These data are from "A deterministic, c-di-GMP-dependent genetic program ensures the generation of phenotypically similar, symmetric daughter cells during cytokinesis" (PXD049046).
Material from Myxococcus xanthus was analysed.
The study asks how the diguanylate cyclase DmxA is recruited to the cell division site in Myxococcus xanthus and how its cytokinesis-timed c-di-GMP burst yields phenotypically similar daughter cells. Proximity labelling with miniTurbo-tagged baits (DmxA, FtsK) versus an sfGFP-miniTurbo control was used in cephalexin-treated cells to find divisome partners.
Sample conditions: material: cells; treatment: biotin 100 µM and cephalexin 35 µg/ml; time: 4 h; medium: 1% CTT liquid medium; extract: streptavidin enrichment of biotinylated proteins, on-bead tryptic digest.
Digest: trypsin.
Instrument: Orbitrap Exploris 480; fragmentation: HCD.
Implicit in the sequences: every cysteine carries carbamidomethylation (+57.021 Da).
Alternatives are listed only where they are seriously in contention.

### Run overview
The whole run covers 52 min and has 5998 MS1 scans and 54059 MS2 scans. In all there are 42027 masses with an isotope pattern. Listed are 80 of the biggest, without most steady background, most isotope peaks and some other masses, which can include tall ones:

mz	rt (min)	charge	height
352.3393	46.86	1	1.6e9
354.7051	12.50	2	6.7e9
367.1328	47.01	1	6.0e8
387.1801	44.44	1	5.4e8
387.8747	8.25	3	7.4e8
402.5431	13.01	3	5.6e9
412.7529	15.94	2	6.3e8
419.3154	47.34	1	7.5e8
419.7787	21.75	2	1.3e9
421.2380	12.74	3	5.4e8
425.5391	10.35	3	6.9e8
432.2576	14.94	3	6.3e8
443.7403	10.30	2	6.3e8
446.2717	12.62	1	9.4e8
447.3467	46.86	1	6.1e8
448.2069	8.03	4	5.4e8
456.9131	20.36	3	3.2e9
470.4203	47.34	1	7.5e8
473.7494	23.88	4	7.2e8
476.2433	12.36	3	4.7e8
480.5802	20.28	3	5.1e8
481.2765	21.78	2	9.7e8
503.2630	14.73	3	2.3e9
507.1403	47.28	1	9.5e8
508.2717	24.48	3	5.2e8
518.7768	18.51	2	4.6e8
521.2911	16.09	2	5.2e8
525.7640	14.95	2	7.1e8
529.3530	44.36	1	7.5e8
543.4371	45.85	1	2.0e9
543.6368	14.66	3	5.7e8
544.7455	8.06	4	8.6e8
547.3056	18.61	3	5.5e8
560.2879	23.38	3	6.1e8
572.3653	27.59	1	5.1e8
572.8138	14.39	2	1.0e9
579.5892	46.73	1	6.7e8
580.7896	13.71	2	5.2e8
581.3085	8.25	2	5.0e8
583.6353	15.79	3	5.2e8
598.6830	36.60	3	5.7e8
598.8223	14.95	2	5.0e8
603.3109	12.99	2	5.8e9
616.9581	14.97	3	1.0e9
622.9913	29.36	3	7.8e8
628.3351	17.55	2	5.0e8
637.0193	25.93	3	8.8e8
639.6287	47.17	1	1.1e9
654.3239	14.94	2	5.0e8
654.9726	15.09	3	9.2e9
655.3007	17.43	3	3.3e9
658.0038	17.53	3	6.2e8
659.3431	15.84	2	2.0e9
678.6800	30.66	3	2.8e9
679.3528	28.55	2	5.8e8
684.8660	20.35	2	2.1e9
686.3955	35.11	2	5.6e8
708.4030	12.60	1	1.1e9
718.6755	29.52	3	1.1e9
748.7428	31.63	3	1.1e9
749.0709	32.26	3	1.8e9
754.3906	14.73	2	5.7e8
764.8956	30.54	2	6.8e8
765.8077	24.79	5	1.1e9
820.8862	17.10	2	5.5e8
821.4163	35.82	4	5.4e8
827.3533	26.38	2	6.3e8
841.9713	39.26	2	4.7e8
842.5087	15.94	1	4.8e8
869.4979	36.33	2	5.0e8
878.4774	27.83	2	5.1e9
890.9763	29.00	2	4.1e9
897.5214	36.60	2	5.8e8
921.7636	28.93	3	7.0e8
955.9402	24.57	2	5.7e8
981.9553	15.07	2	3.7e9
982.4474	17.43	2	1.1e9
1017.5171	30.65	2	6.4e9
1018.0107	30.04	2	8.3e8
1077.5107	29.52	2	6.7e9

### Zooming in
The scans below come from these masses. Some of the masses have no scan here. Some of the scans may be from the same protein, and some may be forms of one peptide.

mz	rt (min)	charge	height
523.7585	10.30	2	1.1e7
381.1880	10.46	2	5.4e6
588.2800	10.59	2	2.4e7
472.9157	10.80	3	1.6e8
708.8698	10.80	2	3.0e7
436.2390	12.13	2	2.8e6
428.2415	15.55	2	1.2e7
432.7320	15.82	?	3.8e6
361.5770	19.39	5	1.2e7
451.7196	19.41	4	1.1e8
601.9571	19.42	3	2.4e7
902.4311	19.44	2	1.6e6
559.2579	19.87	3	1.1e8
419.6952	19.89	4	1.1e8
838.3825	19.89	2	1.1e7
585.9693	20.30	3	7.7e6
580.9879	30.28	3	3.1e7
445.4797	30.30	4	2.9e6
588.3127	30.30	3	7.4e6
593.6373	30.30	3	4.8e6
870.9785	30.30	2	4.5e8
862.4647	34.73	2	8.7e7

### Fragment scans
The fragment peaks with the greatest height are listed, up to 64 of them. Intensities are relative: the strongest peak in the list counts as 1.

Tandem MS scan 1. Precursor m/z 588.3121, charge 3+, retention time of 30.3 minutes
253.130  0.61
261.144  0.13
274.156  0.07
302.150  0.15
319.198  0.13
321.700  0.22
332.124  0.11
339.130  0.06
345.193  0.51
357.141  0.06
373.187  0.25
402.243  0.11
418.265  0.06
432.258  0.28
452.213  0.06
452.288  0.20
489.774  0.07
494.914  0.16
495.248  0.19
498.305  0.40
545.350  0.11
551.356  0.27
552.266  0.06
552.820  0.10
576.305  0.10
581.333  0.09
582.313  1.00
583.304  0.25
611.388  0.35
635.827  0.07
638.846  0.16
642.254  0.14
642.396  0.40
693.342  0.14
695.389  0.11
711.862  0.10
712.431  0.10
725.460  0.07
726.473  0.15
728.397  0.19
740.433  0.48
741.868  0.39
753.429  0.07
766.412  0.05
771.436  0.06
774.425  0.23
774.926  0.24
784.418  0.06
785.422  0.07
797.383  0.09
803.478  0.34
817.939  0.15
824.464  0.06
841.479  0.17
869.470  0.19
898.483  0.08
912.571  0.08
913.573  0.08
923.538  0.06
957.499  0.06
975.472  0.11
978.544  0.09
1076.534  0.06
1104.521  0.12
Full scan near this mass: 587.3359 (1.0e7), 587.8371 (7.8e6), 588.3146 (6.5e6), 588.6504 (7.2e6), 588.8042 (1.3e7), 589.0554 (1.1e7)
Annotation: 432.258 -> y4, 545.350 -> y5, 642.396 -> y6, 321.700 -> y6++, 771.436 -> y7, 582.313 -> y11++, 638.846 -> y12++, 695.389 -> y13++, 774.425 -> y15++, 817.939 -> y16++, 841.479 -> b9, 753.429 -> y7-H2O, 357.141 -> b4-NH3, 583.304 -> b6-NH3, 824.464 -> b9-NH3, 975.472 -> b10-NH3, 1104.521 -> b11-NH3, 774.926 -> y15++ iso1
Best match: QSGTLLALGEEPIGSLR with a sodium ion in place of a proton (+21.982 Da); the site is not settled - probable

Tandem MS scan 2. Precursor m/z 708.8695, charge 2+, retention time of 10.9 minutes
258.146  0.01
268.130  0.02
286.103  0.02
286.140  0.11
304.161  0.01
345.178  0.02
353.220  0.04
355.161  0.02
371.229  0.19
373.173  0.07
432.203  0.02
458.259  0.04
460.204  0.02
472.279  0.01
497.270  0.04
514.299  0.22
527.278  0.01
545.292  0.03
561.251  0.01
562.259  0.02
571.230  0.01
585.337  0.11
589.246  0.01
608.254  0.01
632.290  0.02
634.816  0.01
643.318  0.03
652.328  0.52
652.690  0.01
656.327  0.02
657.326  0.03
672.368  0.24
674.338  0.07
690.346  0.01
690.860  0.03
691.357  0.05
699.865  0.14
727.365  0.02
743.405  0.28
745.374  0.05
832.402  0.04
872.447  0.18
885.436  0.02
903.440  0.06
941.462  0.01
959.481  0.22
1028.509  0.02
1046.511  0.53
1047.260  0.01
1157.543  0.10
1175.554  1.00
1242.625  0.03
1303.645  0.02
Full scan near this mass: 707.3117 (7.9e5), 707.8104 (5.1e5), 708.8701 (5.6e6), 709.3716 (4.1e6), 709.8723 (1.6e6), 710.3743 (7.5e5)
Annotation: 304.161 -> y2, 514.299 -> y4, 585.337 -> y5, 672.368 -> y6, 743.405 -> y7, 872.447 -> y8, 959.481 -> y9, 1046.511 -> y10, 1175.554 -> y11, 1303.645 -> y12, 652.328 -> y12++, 371.229 -> b3, 458.259 -> b4, 545.292 -> b5, 674.338 -> b6, 745.374 -> b7, 832.402 -> b8, 903.440 -> b9, 1242.625 -> b12, 497.270 -> y4-NH3, 941.462 -> y9-H2O, 1028.509 -> y10-H2O, 1157.543 -> y11-H2O, 643.318 -> y12-H2O++, 353.220 -> b3-H2O, 527.278 -> b5-H2O, 656.327 -> b6-H2O, 727.365 -> b7-H2O, 885.436 -> b9-H2O, 699.865 -> p-H2O++, 258.146 -> internal KE, 345.178 -> internal KES
Best match: IKESSEASAPLER - secure

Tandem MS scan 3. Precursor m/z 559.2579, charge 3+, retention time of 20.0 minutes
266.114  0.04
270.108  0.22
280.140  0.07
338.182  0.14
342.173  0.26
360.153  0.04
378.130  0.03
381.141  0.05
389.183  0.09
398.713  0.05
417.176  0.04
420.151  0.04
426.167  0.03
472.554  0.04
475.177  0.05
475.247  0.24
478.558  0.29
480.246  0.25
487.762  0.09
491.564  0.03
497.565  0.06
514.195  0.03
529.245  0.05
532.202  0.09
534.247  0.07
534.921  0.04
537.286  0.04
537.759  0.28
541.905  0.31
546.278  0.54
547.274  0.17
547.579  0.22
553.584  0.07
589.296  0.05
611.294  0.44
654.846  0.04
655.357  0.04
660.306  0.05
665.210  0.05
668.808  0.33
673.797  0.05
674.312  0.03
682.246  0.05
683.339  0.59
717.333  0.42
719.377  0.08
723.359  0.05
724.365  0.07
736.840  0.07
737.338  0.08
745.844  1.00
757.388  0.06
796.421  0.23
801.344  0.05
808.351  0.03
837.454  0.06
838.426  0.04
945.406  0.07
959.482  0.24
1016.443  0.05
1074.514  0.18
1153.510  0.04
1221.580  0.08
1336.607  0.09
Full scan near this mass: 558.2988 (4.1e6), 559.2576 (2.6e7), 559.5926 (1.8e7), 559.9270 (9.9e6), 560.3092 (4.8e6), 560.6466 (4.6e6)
Annotation: 338.182 -> y2, 546.278 -> y4, 683.339 -> y5, 342.173 -> y5++, 796.421 -> y6, 398.713 -> y6++, 959.482 -> y7, 480.246 -> y7++, 1074.514 -> y8, 537.759 -> y8++, 1221.580 -> y9, 611.294 -> y9++, 1336.607 -> y10, 668.808 -> y10++, 717.333 -> y11++, 478.558 -> y11+++, 745.844 -> y12++, 497.565 -> y12+++, 736.840 -> y12-H2O++, 737.338 -> y12-NH3++, 553.584 -> p-NH3+++, 270.108 -> internal GPD, 360.153 -> internal PDF, 378.130 -> internal DFD, 417.176 -> internal GPDF, 426.167 -> internal FDY
Best match: GQGPDFDYLHAHYR - secure

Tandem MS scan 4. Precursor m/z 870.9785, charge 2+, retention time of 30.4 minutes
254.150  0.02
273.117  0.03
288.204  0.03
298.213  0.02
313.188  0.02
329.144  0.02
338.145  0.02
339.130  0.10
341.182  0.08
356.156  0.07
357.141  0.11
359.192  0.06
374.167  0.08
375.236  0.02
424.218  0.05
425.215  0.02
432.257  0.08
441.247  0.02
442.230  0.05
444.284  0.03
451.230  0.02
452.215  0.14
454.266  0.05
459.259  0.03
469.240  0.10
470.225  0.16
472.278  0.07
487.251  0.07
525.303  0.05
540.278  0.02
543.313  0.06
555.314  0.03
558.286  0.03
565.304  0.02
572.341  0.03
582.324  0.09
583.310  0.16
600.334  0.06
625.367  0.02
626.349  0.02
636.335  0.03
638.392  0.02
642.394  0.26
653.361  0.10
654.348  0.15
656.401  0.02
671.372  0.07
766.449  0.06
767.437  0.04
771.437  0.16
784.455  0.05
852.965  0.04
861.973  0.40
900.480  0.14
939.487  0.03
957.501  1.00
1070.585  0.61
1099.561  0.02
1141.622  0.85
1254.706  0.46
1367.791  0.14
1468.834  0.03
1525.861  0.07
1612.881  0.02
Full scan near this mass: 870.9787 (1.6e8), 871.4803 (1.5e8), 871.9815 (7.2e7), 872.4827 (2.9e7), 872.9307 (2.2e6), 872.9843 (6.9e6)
Against scan 1, this peptide measures about 21.97 Da lighter. Recurring here: that scan's y4, y6 and y7.
Annotation: 288.204 -> y2, 375.236 -> y3, 432.257 -> y4, 642.394 -> y6, 771.437 -> y7, 900.480 -> y8, 957.501 -> y9, 1070.585 -> y10, 1141.622 -> y11, 1254.706 -> y12, 1367.791 -> y13, 1468.834 -> y14, 1525.861 -> y15, 1612.881 -> y16, 273.117 -> b3, 374.167 -> b4, 487.251 -> b5, 600.334 -> b6, 671.372 -> b7, 784.455 -> b8, 1099.561 -> b11, 625.367 -> y6-NH3, 442.230 -> y8-NH3++, 939.487 -> y9-H2O, 356.156 -> b4-H2O, 357.141 -> b4-NH3, 469.240 -> b5-H2O, 470.225 -> b5-NH3, 582.324 -> b6-H2O, 583.310 -> b6-NH3, 653.361 -> b7-H2O, 654.348 -> b7-NH3, 766.449 -> b8-H2O, 767.437 -> b8-NH3, 459.259 -> a5, 572.341 -> a6, 861.973 -> p-H2O++, 298.213 -> internal LLA, 359.192 -> internal SGTL
Best match: QSGTLLALGEEPIGSLR - secure

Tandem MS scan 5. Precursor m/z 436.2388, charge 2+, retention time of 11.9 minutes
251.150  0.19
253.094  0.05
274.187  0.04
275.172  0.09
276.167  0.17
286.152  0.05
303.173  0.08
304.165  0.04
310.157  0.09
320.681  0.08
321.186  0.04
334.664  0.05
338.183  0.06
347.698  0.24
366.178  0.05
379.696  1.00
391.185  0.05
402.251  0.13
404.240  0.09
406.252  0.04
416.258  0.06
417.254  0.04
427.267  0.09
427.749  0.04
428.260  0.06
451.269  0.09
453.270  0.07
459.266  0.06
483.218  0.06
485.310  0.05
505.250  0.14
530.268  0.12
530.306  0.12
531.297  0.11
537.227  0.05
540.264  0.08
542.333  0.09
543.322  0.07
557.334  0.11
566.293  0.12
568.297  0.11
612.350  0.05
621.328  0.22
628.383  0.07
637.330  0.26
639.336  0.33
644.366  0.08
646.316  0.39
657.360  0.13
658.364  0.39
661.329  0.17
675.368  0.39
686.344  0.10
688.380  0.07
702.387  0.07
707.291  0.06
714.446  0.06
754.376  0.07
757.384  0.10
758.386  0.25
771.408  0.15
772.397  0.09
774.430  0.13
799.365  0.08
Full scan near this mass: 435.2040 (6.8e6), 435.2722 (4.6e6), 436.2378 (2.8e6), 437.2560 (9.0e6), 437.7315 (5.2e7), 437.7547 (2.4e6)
Annotation: 621.328 -> y5, 758.386 -> y6, 379.696 -> y6++, 251.150 -> b2, 366.178 -> b3, 347.698 -> y6-CH4SO++, 338.183 -> a3, 404.240 -> p-CH4SO++
Best match: IHDLM[Oxidation]VK - probable
Looks chimeric with: VNDGPLAGK [z=2] - 275.172 -> y3, 483.218 -> b5, 485.310 -> y5, 542.333 -> y6, 657.360 -> y7

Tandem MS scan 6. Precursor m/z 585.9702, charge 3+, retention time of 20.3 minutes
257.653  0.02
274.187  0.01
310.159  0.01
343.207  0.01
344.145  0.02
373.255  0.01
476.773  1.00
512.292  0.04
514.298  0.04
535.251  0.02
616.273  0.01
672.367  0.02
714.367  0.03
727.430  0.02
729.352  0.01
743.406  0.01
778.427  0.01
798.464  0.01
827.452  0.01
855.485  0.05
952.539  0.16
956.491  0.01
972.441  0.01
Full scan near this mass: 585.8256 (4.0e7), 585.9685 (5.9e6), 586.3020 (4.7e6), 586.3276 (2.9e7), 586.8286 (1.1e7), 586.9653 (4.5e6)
Annotation: 514.298 -> y4, 257.653 -> y4++, 672.367 -> y6, 743.406 -> y7
Best match: LIK[Biotin]ESSEASAPLER - outside chance

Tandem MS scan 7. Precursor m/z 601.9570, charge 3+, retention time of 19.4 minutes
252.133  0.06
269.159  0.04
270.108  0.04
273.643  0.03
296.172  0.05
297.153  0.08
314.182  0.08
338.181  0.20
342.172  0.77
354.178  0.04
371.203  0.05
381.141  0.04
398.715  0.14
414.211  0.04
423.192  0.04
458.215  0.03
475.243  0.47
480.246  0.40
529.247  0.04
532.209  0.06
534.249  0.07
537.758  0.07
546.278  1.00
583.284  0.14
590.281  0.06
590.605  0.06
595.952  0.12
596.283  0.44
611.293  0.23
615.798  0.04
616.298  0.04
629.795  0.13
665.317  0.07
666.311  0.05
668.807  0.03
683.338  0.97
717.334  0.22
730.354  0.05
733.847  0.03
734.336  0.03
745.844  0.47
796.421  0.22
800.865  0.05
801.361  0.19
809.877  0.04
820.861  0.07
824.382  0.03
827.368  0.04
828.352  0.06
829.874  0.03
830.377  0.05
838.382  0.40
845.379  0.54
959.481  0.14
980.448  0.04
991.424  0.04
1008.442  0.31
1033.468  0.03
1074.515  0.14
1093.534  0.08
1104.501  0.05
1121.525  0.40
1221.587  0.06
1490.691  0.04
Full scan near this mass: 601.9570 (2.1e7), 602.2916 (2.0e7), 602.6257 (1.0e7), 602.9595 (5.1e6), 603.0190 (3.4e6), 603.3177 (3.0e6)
Against scan 3, the neutral mass is about 128.10 Da heavier. Shared peaks include that scan's y7++, y8, y8++, y9, y9++, y10++, y11++ and y12++.
Annotation: 338.181 -> y2, 475.243 -> y3, 546.278 -> y4, 273.643 -> y4++, 683.338 -> y5, 342.172 -> y5++, 796.421 -> y6, 398.715 -> y6++, 959.481 -> y7, 480.246 -> y7++, 1074.515 -> y8, 537.758 -> y8++, 1221.587 -> y9, 611.293 -> y9++, 668.807 -> y10++, 717.334 -> y11++, 1490.691 -> y12, 745.844 -> y12++, 809.877 -> y13++, 838.382 -> y14++, 314.182 -> b3, 371.203 -> b4, 583.284 -> b6, 730.354 -> b7, 845.379 -> b8, 423.192 -> b8++, 1008.442 -> b9, 1121.525 -> b10, 629.795 -> b11++, 665.317 -> b12++, 733.847 -> b13++, 458.215 -> y3-NH3, 529.247 -> y4-NH3, 666.311 -> y5-NH3, 800.865 -> y13-H2O++, 801.361 -> y13-NH3++, 829.874 -> y14-NH3++, 296.172 -> b3-H2O, 297.153 -> b3-NH3, 354.178 -> b4-NH3, 827.368 -> b8-H2O, 828.352 -> b8-NH3, 991.424 -> b9-NH3, 1104.501 -> b10-NH3, 980.448 -> a9, 1093.534 -> a10, 595.952 -> p-H2O+++, 596.283 -> p-NH3+++, 270.108 -> internal GPD, 414.211 -> internal YLH, 830.377 -> y14-NH3++ iso1
Best match: KGQGPDFDYLHAHYR - secure

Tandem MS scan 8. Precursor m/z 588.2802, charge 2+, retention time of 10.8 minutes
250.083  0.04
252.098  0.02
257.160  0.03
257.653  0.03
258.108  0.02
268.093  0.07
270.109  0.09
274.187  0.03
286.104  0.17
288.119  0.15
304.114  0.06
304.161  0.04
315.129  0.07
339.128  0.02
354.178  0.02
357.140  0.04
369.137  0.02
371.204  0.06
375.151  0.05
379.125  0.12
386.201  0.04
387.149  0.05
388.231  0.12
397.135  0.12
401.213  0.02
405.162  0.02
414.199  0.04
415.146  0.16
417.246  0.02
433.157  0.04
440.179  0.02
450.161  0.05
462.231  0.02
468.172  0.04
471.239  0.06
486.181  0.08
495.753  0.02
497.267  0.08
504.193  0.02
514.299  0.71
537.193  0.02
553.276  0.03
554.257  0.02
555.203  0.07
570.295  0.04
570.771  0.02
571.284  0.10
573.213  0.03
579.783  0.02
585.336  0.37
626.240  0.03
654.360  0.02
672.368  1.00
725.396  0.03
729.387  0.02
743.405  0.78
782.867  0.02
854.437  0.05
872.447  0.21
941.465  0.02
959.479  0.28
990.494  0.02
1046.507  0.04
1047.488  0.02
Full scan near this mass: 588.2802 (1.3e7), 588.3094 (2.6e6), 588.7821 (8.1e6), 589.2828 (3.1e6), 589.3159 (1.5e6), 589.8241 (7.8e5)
Against scan 2, this peptide measures about 241.18 Da lighter. Shared peaks include scan 2's y2, y4, y5, y6, y7, y8, y9 and y10. Moved by the same mass: that scan's b5 to 304.114 (b3 here), b6 to 433.157 (b4 here), b7 to 504.193 (b5 here).
Annotation: 304.161 -> y2, 417.246 -> y3, 514.299 -> y4, 585.336 -> y5, 672.368 -> y6, 743.405 -> y7, 872.447 -> y8, 959.479 -> y9, 1046.507 -> y10, 304.114 -> b3, 433.157 -> b4, 504.193 -> b5, 497.267 -> y4-NH3, 654.360 -> y6-H2O, 725.396 -> y7-H2O, 854.437 -> y8-H2O, 941.465 -> y9-H2O, 471.239 -> y9-H2O++, 286.104 -> b3-H2O, 415.146 -> b4-H2O, 486.181 -> b5-H2O, 573.213 -> b6-H2O, 405.162 -> a4, 270.109 -> internal SEA-H2O, 288.119 -> internal SEA, 375.151 -> internal SSEA
Best match: ESSEASAPLER - secure

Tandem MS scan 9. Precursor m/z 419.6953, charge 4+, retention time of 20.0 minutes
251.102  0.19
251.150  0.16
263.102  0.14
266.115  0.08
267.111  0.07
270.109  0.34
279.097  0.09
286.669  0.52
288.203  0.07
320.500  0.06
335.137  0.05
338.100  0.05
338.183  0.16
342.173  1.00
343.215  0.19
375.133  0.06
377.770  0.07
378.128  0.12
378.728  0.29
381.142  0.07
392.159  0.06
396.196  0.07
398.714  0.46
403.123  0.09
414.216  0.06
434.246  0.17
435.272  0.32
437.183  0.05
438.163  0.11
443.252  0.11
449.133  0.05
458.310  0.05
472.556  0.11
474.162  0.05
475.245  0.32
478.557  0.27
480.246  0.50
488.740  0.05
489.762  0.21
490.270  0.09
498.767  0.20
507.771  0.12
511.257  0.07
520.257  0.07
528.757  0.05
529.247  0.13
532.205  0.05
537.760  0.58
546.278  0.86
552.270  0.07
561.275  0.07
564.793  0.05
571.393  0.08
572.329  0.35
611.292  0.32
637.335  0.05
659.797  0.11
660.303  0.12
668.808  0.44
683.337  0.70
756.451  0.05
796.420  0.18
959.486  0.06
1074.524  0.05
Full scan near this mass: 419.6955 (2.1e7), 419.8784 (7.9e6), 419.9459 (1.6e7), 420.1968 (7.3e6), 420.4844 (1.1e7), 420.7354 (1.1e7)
The same neutral mass as scan 3, in a different charge state and at about the same time. Shared peaks include scan 3's y6, y6++, y7, y7++, y8++, y9++, y10++ and y11+++.
Annotation: 338.183 -> y2, 475.245 -> y3, 546.278 -> y4, 683.337 -> y5, 342.173 -> y5++, 796.420 -> y6, 398.714 -> y6++, 959.486 -> y7, 480.246 -> y7++, 320.500 -> y7+++, 537.760 -> y8++, 611.292 -> y9++, 668.808 -> y10++, 478.557 -> y11+++, 529.247 -> y4-NH3, 528.757 -> y8-H2O++, 659.797 -> y10-H2O++, 437.183 -> b5-H2O, 438.163 -> b5-NH3, 251.102 -> internal DY-CO, 251.150 -> internal LH, 263.102 -> internal DF, 270.109 -> internal GPD, 279.097 -> internal DY, 378.128 -> internal DFD, 414.216 -> internal YLH, 660.303 -> y10-H2O++ iso1
Best match: GQGPDFDYLHAHYR - secure

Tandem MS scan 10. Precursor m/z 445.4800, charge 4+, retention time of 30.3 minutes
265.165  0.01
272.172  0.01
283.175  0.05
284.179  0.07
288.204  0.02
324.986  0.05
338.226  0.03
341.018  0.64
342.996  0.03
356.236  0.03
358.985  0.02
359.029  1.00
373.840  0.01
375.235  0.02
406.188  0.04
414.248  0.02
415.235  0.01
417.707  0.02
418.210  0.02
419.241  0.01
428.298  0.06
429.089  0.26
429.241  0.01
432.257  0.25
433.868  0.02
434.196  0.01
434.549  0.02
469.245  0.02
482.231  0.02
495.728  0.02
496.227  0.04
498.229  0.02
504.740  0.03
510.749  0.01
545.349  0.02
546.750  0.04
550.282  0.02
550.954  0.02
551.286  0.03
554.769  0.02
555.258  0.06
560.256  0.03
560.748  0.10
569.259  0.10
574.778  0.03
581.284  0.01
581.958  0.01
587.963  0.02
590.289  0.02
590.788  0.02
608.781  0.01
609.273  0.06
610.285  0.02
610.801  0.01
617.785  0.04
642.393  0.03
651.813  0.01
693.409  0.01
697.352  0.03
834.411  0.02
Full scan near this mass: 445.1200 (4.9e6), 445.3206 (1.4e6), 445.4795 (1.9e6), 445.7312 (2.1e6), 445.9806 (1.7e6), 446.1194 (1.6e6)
Annotation: 288.204 -> y2, 375.235 -> y3, 432.257 -> y4, 642.393 -> y6, 498.229 -> y9++, 554.769 -> y10++, 590.289 -> y11++, 414.248 -> y4-H2O, 415.235 -> y4-NH3, 581.284 -> y11-H2O++, 469.245 -> b5-H2O, 590.788 -> y11++ iso1
Best match: QSGTLLALGEEPIGSLR + a calcium ion in place of two protons (+37.947 Da) (site open) - uncertain

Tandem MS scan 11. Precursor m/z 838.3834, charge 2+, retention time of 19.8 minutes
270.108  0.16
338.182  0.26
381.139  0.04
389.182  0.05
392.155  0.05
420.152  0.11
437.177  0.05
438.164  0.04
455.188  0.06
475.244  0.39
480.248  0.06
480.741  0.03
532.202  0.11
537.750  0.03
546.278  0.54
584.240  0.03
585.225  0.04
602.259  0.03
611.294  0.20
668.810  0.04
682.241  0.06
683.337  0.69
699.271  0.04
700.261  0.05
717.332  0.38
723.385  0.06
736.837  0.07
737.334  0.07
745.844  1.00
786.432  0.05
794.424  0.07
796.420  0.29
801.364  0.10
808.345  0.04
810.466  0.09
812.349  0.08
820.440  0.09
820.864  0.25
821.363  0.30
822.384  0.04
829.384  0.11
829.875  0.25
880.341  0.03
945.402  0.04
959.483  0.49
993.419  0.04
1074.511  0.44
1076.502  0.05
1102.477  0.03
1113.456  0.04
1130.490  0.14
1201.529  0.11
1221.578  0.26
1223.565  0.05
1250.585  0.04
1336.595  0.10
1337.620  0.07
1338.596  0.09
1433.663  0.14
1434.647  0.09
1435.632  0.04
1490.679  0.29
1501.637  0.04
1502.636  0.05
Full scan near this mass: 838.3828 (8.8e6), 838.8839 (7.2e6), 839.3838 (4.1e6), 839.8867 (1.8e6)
The same neutral mass as scan 9, at another charge and at about the same time. The peaks in common include scan 9's y3, y4, y5, y6, y7, y7++, y9++ and y10++.
Annotation: 338.182 -> y2, 475.244 -> y3, 546.278 -> y4, 683.337 -> y5, 796.420 -> y6, 959.483 -> y7, 480.248 -> y7++, 1074.511 -> y8, 1221.578 -> y9, 611.294 -> y9++, 1336.595 -> y10, 668.810 -> y10++, 1433.663 -> y11, 717.332 -> y11++, 1490.679 -> y12, 745.844 -> y12++, 455.188 -> b5, 602.259 -> b6, 880.341 -> b8, 993.419 -> b9, 1130.490 -> b10, 1201.529 -> b11, 1338.596 -> b12, 1501.637 -> b13, 736.837 -> y12-H2O++, 737.334 -> y12-NH3++, 801.364 -> y13-NH3++, 437.177 -> b5-H2O, 438.164 -> b5-NH3, 584.240 -> b6-H2O, 585.225 -> b6-NH3, 699.271 -> b7-H2O, 700.261 -> b7-NH3, 1113.456 -> b10-NH3, 829.384 -> p-H2O++, 829.875 -> p-NH3++, 270.108 -> internal GPD, 1502.636 -> b13 iso1
Best match: GQGPDFDYLHAHYR - secure

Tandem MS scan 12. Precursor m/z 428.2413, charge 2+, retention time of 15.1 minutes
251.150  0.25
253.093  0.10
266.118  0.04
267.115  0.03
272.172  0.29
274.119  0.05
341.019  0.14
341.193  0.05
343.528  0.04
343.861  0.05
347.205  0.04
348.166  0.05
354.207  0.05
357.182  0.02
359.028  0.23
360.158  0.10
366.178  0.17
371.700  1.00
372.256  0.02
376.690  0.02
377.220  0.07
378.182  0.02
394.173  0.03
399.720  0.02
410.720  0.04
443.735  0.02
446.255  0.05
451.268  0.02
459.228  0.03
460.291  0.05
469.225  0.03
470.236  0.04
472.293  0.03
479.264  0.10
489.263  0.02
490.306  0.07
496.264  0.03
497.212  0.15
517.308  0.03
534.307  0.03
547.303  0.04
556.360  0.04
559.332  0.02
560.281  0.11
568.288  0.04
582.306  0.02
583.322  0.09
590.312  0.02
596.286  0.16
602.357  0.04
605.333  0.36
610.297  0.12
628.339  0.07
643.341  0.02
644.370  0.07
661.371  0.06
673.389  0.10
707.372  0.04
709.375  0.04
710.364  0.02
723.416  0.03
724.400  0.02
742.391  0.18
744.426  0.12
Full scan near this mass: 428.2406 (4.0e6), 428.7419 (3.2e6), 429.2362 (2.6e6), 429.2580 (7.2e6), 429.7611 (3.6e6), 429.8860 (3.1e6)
Compared with scan 5, the neutral mass is about 16.00 Da lighter. Shared peaks include that scan's b2 and b3. Shifted by that mass, divided by the ion's charge: scan 5's y5 to 605.333, y6 to 742.391, y6++ to 371.700.
Annotation: 377.220 -> y3, 490.306 -> y4, 605.333 -> y5, 742.391 -> y6, 371.700 -> y6++, 251.150 -> b2, 366.178 -> b3, 479.264 -> b4, 610.297 -> b5, 709.375 -> b6, 472.293 -> y4-H2O, 348.166 -> b3-H2O, 451.268 -> a4, 582.306 -> a5, 253.093 -> internal HD, 360.158 -> internal DLM, 459.228 -> internal DLMV
Best match: IHDLMVK - secure

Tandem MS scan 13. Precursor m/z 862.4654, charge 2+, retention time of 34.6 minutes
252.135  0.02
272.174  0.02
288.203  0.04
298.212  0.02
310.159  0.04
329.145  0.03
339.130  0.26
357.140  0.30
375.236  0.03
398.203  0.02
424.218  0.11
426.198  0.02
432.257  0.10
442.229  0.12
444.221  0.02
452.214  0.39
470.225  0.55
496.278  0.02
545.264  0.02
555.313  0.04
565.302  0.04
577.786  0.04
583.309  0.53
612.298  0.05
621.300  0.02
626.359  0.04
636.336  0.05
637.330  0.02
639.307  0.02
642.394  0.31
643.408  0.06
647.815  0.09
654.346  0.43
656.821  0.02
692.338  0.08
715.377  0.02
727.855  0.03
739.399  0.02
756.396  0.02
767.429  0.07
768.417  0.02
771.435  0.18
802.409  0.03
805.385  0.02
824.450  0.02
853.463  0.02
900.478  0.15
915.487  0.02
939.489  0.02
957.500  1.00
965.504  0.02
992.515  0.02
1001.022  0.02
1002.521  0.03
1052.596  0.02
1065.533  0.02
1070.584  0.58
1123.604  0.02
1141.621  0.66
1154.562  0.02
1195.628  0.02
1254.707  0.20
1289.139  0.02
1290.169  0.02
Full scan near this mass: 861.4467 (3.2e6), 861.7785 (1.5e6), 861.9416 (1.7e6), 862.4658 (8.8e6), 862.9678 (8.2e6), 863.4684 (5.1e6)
Relative to scan 4, this peptide measures about 17.03 Da lighter. Shared peaks include that scan's y4, y6, y7, y8, y9, y10, y11 and y12. Moved by the same mass: that scan's b4 to 357.140, b5 to 470.225, b6 to 583.309, b7 to 654.346, b8 to 767.429.
Annotation: 288.203 -> y2, 375.236 -> y3, 432.257 -> y4, 642.394 -> y6, 771.435 -> y7, 900.478 -> y8, 957.500 -> y9, 1070.584 -> y10, 1141.621 -> y11, 1254.707 -> y12, 357.140 -> b4, 470.225 -> b5, 583.309 -> b6, 654.346 -> b7, 767.429 -> b8, 824.450 -> b9, 442.229 -> y8-NH3++, 939.489 -> y9-H2O, 1123.604 -> y11-H2O, 339.130 -> b4-H2O, 452.214 -> b5-H2O, 565.302 -> b6-H2O, 636.336 -> b7-H2O, 329.145 -> a4, 555.313 -> a6, 853.463 -> p-H2O++, 298.212 -> internal LLA
Best match: [Gln->pyro-Glu]-QSGTLLALGEEPIGSLR - secure

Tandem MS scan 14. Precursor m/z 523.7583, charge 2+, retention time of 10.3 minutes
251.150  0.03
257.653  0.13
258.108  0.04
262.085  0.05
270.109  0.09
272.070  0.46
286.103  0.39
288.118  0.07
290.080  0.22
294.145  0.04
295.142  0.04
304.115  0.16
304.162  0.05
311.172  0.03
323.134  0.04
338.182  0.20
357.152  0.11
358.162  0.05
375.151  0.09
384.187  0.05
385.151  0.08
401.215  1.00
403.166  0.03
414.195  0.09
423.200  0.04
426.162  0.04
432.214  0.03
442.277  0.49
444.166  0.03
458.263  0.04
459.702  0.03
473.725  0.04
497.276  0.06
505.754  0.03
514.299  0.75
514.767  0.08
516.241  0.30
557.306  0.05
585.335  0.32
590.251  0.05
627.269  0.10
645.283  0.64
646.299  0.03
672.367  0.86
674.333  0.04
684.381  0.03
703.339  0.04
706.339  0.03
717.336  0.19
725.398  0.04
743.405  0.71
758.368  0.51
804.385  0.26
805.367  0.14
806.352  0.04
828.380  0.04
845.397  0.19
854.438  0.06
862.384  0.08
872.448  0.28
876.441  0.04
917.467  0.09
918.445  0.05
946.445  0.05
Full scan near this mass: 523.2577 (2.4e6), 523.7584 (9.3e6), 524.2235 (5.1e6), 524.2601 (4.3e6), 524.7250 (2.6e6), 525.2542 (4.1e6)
Relative to scan 8, the neutral mass is about 129.04 Da lighter. Recurring here: that scan's y2, y4, y5, y6, y7 and y8. Shifted by that mass: that scan's b4 to 304.115 (b3 here), b5 to 375.151 (b4 here).
Annotation: 304.162 -> y2, 514.299 -> y4, 585.335 -> y5, 672.367 -> y6, 743.405 -> y7, 872.448 -> y8, 304.115 -> b3, 375.151 -> b4, 497.276 -> y4-NH3, 725.398 -> y7-H2O, 854.438 -> y8-H2O, 286.103 -> b3-H2O, 270.109 -> internal SEA-H2O, 288.118 -> internal SEA
Best match: SSEASAPLER - secure

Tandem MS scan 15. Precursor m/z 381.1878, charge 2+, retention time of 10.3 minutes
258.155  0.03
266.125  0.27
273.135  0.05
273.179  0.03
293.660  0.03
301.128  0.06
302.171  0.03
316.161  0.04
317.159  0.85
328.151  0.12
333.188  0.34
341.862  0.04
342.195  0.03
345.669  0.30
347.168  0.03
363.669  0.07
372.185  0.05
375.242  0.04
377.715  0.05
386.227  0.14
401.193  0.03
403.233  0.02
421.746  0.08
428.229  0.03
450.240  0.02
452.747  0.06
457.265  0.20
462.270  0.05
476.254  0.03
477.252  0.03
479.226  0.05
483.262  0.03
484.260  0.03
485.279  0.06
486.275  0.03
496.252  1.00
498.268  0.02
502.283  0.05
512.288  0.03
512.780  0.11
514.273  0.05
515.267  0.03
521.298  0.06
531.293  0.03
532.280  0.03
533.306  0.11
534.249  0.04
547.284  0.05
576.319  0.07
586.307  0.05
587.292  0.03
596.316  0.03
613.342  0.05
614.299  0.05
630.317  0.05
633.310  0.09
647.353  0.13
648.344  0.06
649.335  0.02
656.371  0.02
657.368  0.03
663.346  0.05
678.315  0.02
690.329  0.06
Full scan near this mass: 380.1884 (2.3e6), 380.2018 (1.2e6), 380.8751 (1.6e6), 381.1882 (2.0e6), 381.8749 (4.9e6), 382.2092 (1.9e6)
Annotation: 333.188 -> y3, 496.252 -> y4, 633.310 -> y5, 317.159 -> y5++, 690.329 -> y6, 345.669 -> y6++, 266.125 -> b3, 316.161 -> y3-NH3, 479.226 -> y4-NH3, 372.185 -> p-H2O++, 273.135 -> internal HY-CO, 301.128 -> internal HY
Best match: AGHYSAR - probable

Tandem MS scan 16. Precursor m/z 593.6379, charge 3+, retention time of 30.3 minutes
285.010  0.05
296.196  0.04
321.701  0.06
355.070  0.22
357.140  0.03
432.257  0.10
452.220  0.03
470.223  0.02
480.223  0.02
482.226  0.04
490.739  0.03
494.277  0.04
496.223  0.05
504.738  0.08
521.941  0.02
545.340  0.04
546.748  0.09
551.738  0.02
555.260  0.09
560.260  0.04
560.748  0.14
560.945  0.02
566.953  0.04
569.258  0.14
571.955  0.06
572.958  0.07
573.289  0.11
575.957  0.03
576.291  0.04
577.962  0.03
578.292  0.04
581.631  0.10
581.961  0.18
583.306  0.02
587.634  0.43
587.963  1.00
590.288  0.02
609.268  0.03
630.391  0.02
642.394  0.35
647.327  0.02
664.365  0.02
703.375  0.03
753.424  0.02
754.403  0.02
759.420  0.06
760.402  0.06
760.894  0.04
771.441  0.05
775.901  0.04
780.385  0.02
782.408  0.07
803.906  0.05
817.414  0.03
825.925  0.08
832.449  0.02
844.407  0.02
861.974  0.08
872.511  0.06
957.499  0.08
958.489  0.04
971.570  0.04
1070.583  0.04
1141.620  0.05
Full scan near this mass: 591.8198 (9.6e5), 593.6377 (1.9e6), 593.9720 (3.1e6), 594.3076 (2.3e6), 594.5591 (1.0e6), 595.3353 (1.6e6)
Annotation: none
Best match: unidentified

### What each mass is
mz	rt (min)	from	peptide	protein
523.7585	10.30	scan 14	SSEASAPLER	2-oxoisovalerate dehydrogenase subunit alpha (Q1D3P1)
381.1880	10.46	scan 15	AGHYSAR	2-oxoisovalerate dehydrogenase subunit alpha (Q1D3P1)
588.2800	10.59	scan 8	ESSEASAPLER	2-oxoisovalerate dehydrogenase subunit alpha (Q1D3P1)
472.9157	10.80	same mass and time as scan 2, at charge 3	IKESSEASAPLER	2-oxoisovalerate dehydrogenase subunit alpha (Q1D3P1)
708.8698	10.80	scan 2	IKESSEASAPLER	2-oxoisovalerate dehydrogenase subunit alpha (Q1D3P1)
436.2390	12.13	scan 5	IHDLM[Oxidation]VK	2-oxoisovalerate dehydrogenase subunit alpha (Q1D3P1)
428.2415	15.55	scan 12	IHDLMVK	2-oxoisovalerate dehydrogenase subunit alpha (Q1D3P1)
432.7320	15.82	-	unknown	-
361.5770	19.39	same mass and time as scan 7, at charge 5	KGQGPDFDYLHAHYR	2-oxoisovalerate dehydrogenase subunit alpha (Q1D3P1)
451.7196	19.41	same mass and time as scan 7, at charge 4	KGQGPDFDYLHAHYR	2-oxoisovalerate dehydrogenase subunit alpha (Q1D3P1)
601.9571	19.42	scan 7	KGQGPDFDYLHAHYR	2-oxoisovalerate dehydrogenase subunit alpha (Q1D3P1)
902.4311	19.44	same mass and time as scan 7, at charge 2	KGQGPDFDYLHAHYR	2-oxoisovalerate dehydrogenase subunit alpha (Q1D3P1)
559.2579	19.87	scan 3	GQGPDFDYLHAHYR	2-oxoisovalerate dehydrogenase subunit alpha (Q1D3P1)
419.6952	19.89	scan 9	GQGPDFDYLHAHYR	2-oxoisovalerate dehydrogenase subunit alpha (Q1D3P1)
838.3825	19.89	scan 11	GQGPDFDYLHAHYR	2-oxoisovalerate dehydrogenase subunit alpha (Q1D3P1)
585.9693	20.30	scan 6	LIK[Biotin]ESSEASAPLER (only a guess)	2-oxoisovalerate dehydrogenase subunit alpha (Q1D3P1), if the peptide is right
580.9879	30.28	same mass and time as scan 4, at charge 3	QSGTLLALGEEPIGSLR	2-oxoisovalerate dehydrogenase subunit alpha (Q1D3P1)
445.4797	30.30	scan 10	QSGTLLALGEEPIGSLR with a calcium ion in place of two protons (+37.947 Da); the site is not settled (only a guess)	2-oxoisovalerate dehydrogenase subunit alpha (Q1D3P1), if the peptide is right
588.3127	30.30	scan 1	QSGTLLALGEEPIGSLR + a sodium ion in place of a proton (+21.982 Da) (site open)	2-oxoisovalerate dehydrogenase subunit alpha (Q1D3P1)
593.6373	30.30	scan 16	unknown	-
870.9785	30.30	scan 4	QSGTLLALGEEPIGSLR	2-oxoisovalerate dehydrogenase subunit alpha (Q1D3P1)
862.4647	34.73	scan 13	[Gln->pyro-Glu]-QSGTLLALGEEPIGSLR	2-oxoisovalerate dehydrogenase subunit alpha (Q1D3P1)

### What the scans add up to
- Scans 1, 2, 3, 4, 5, 7, 8, 9, 11, 12, 13, 14 and 15: 8 peptides of 2-oxoisovalerate dehydrogenase subunit alpha (MXAN_4564, Q1D3P1). These scans cover residues 7-19, 25-31, 70-101 and 118-124 of its 336 residues. Scans 6 and 10 may belong here too.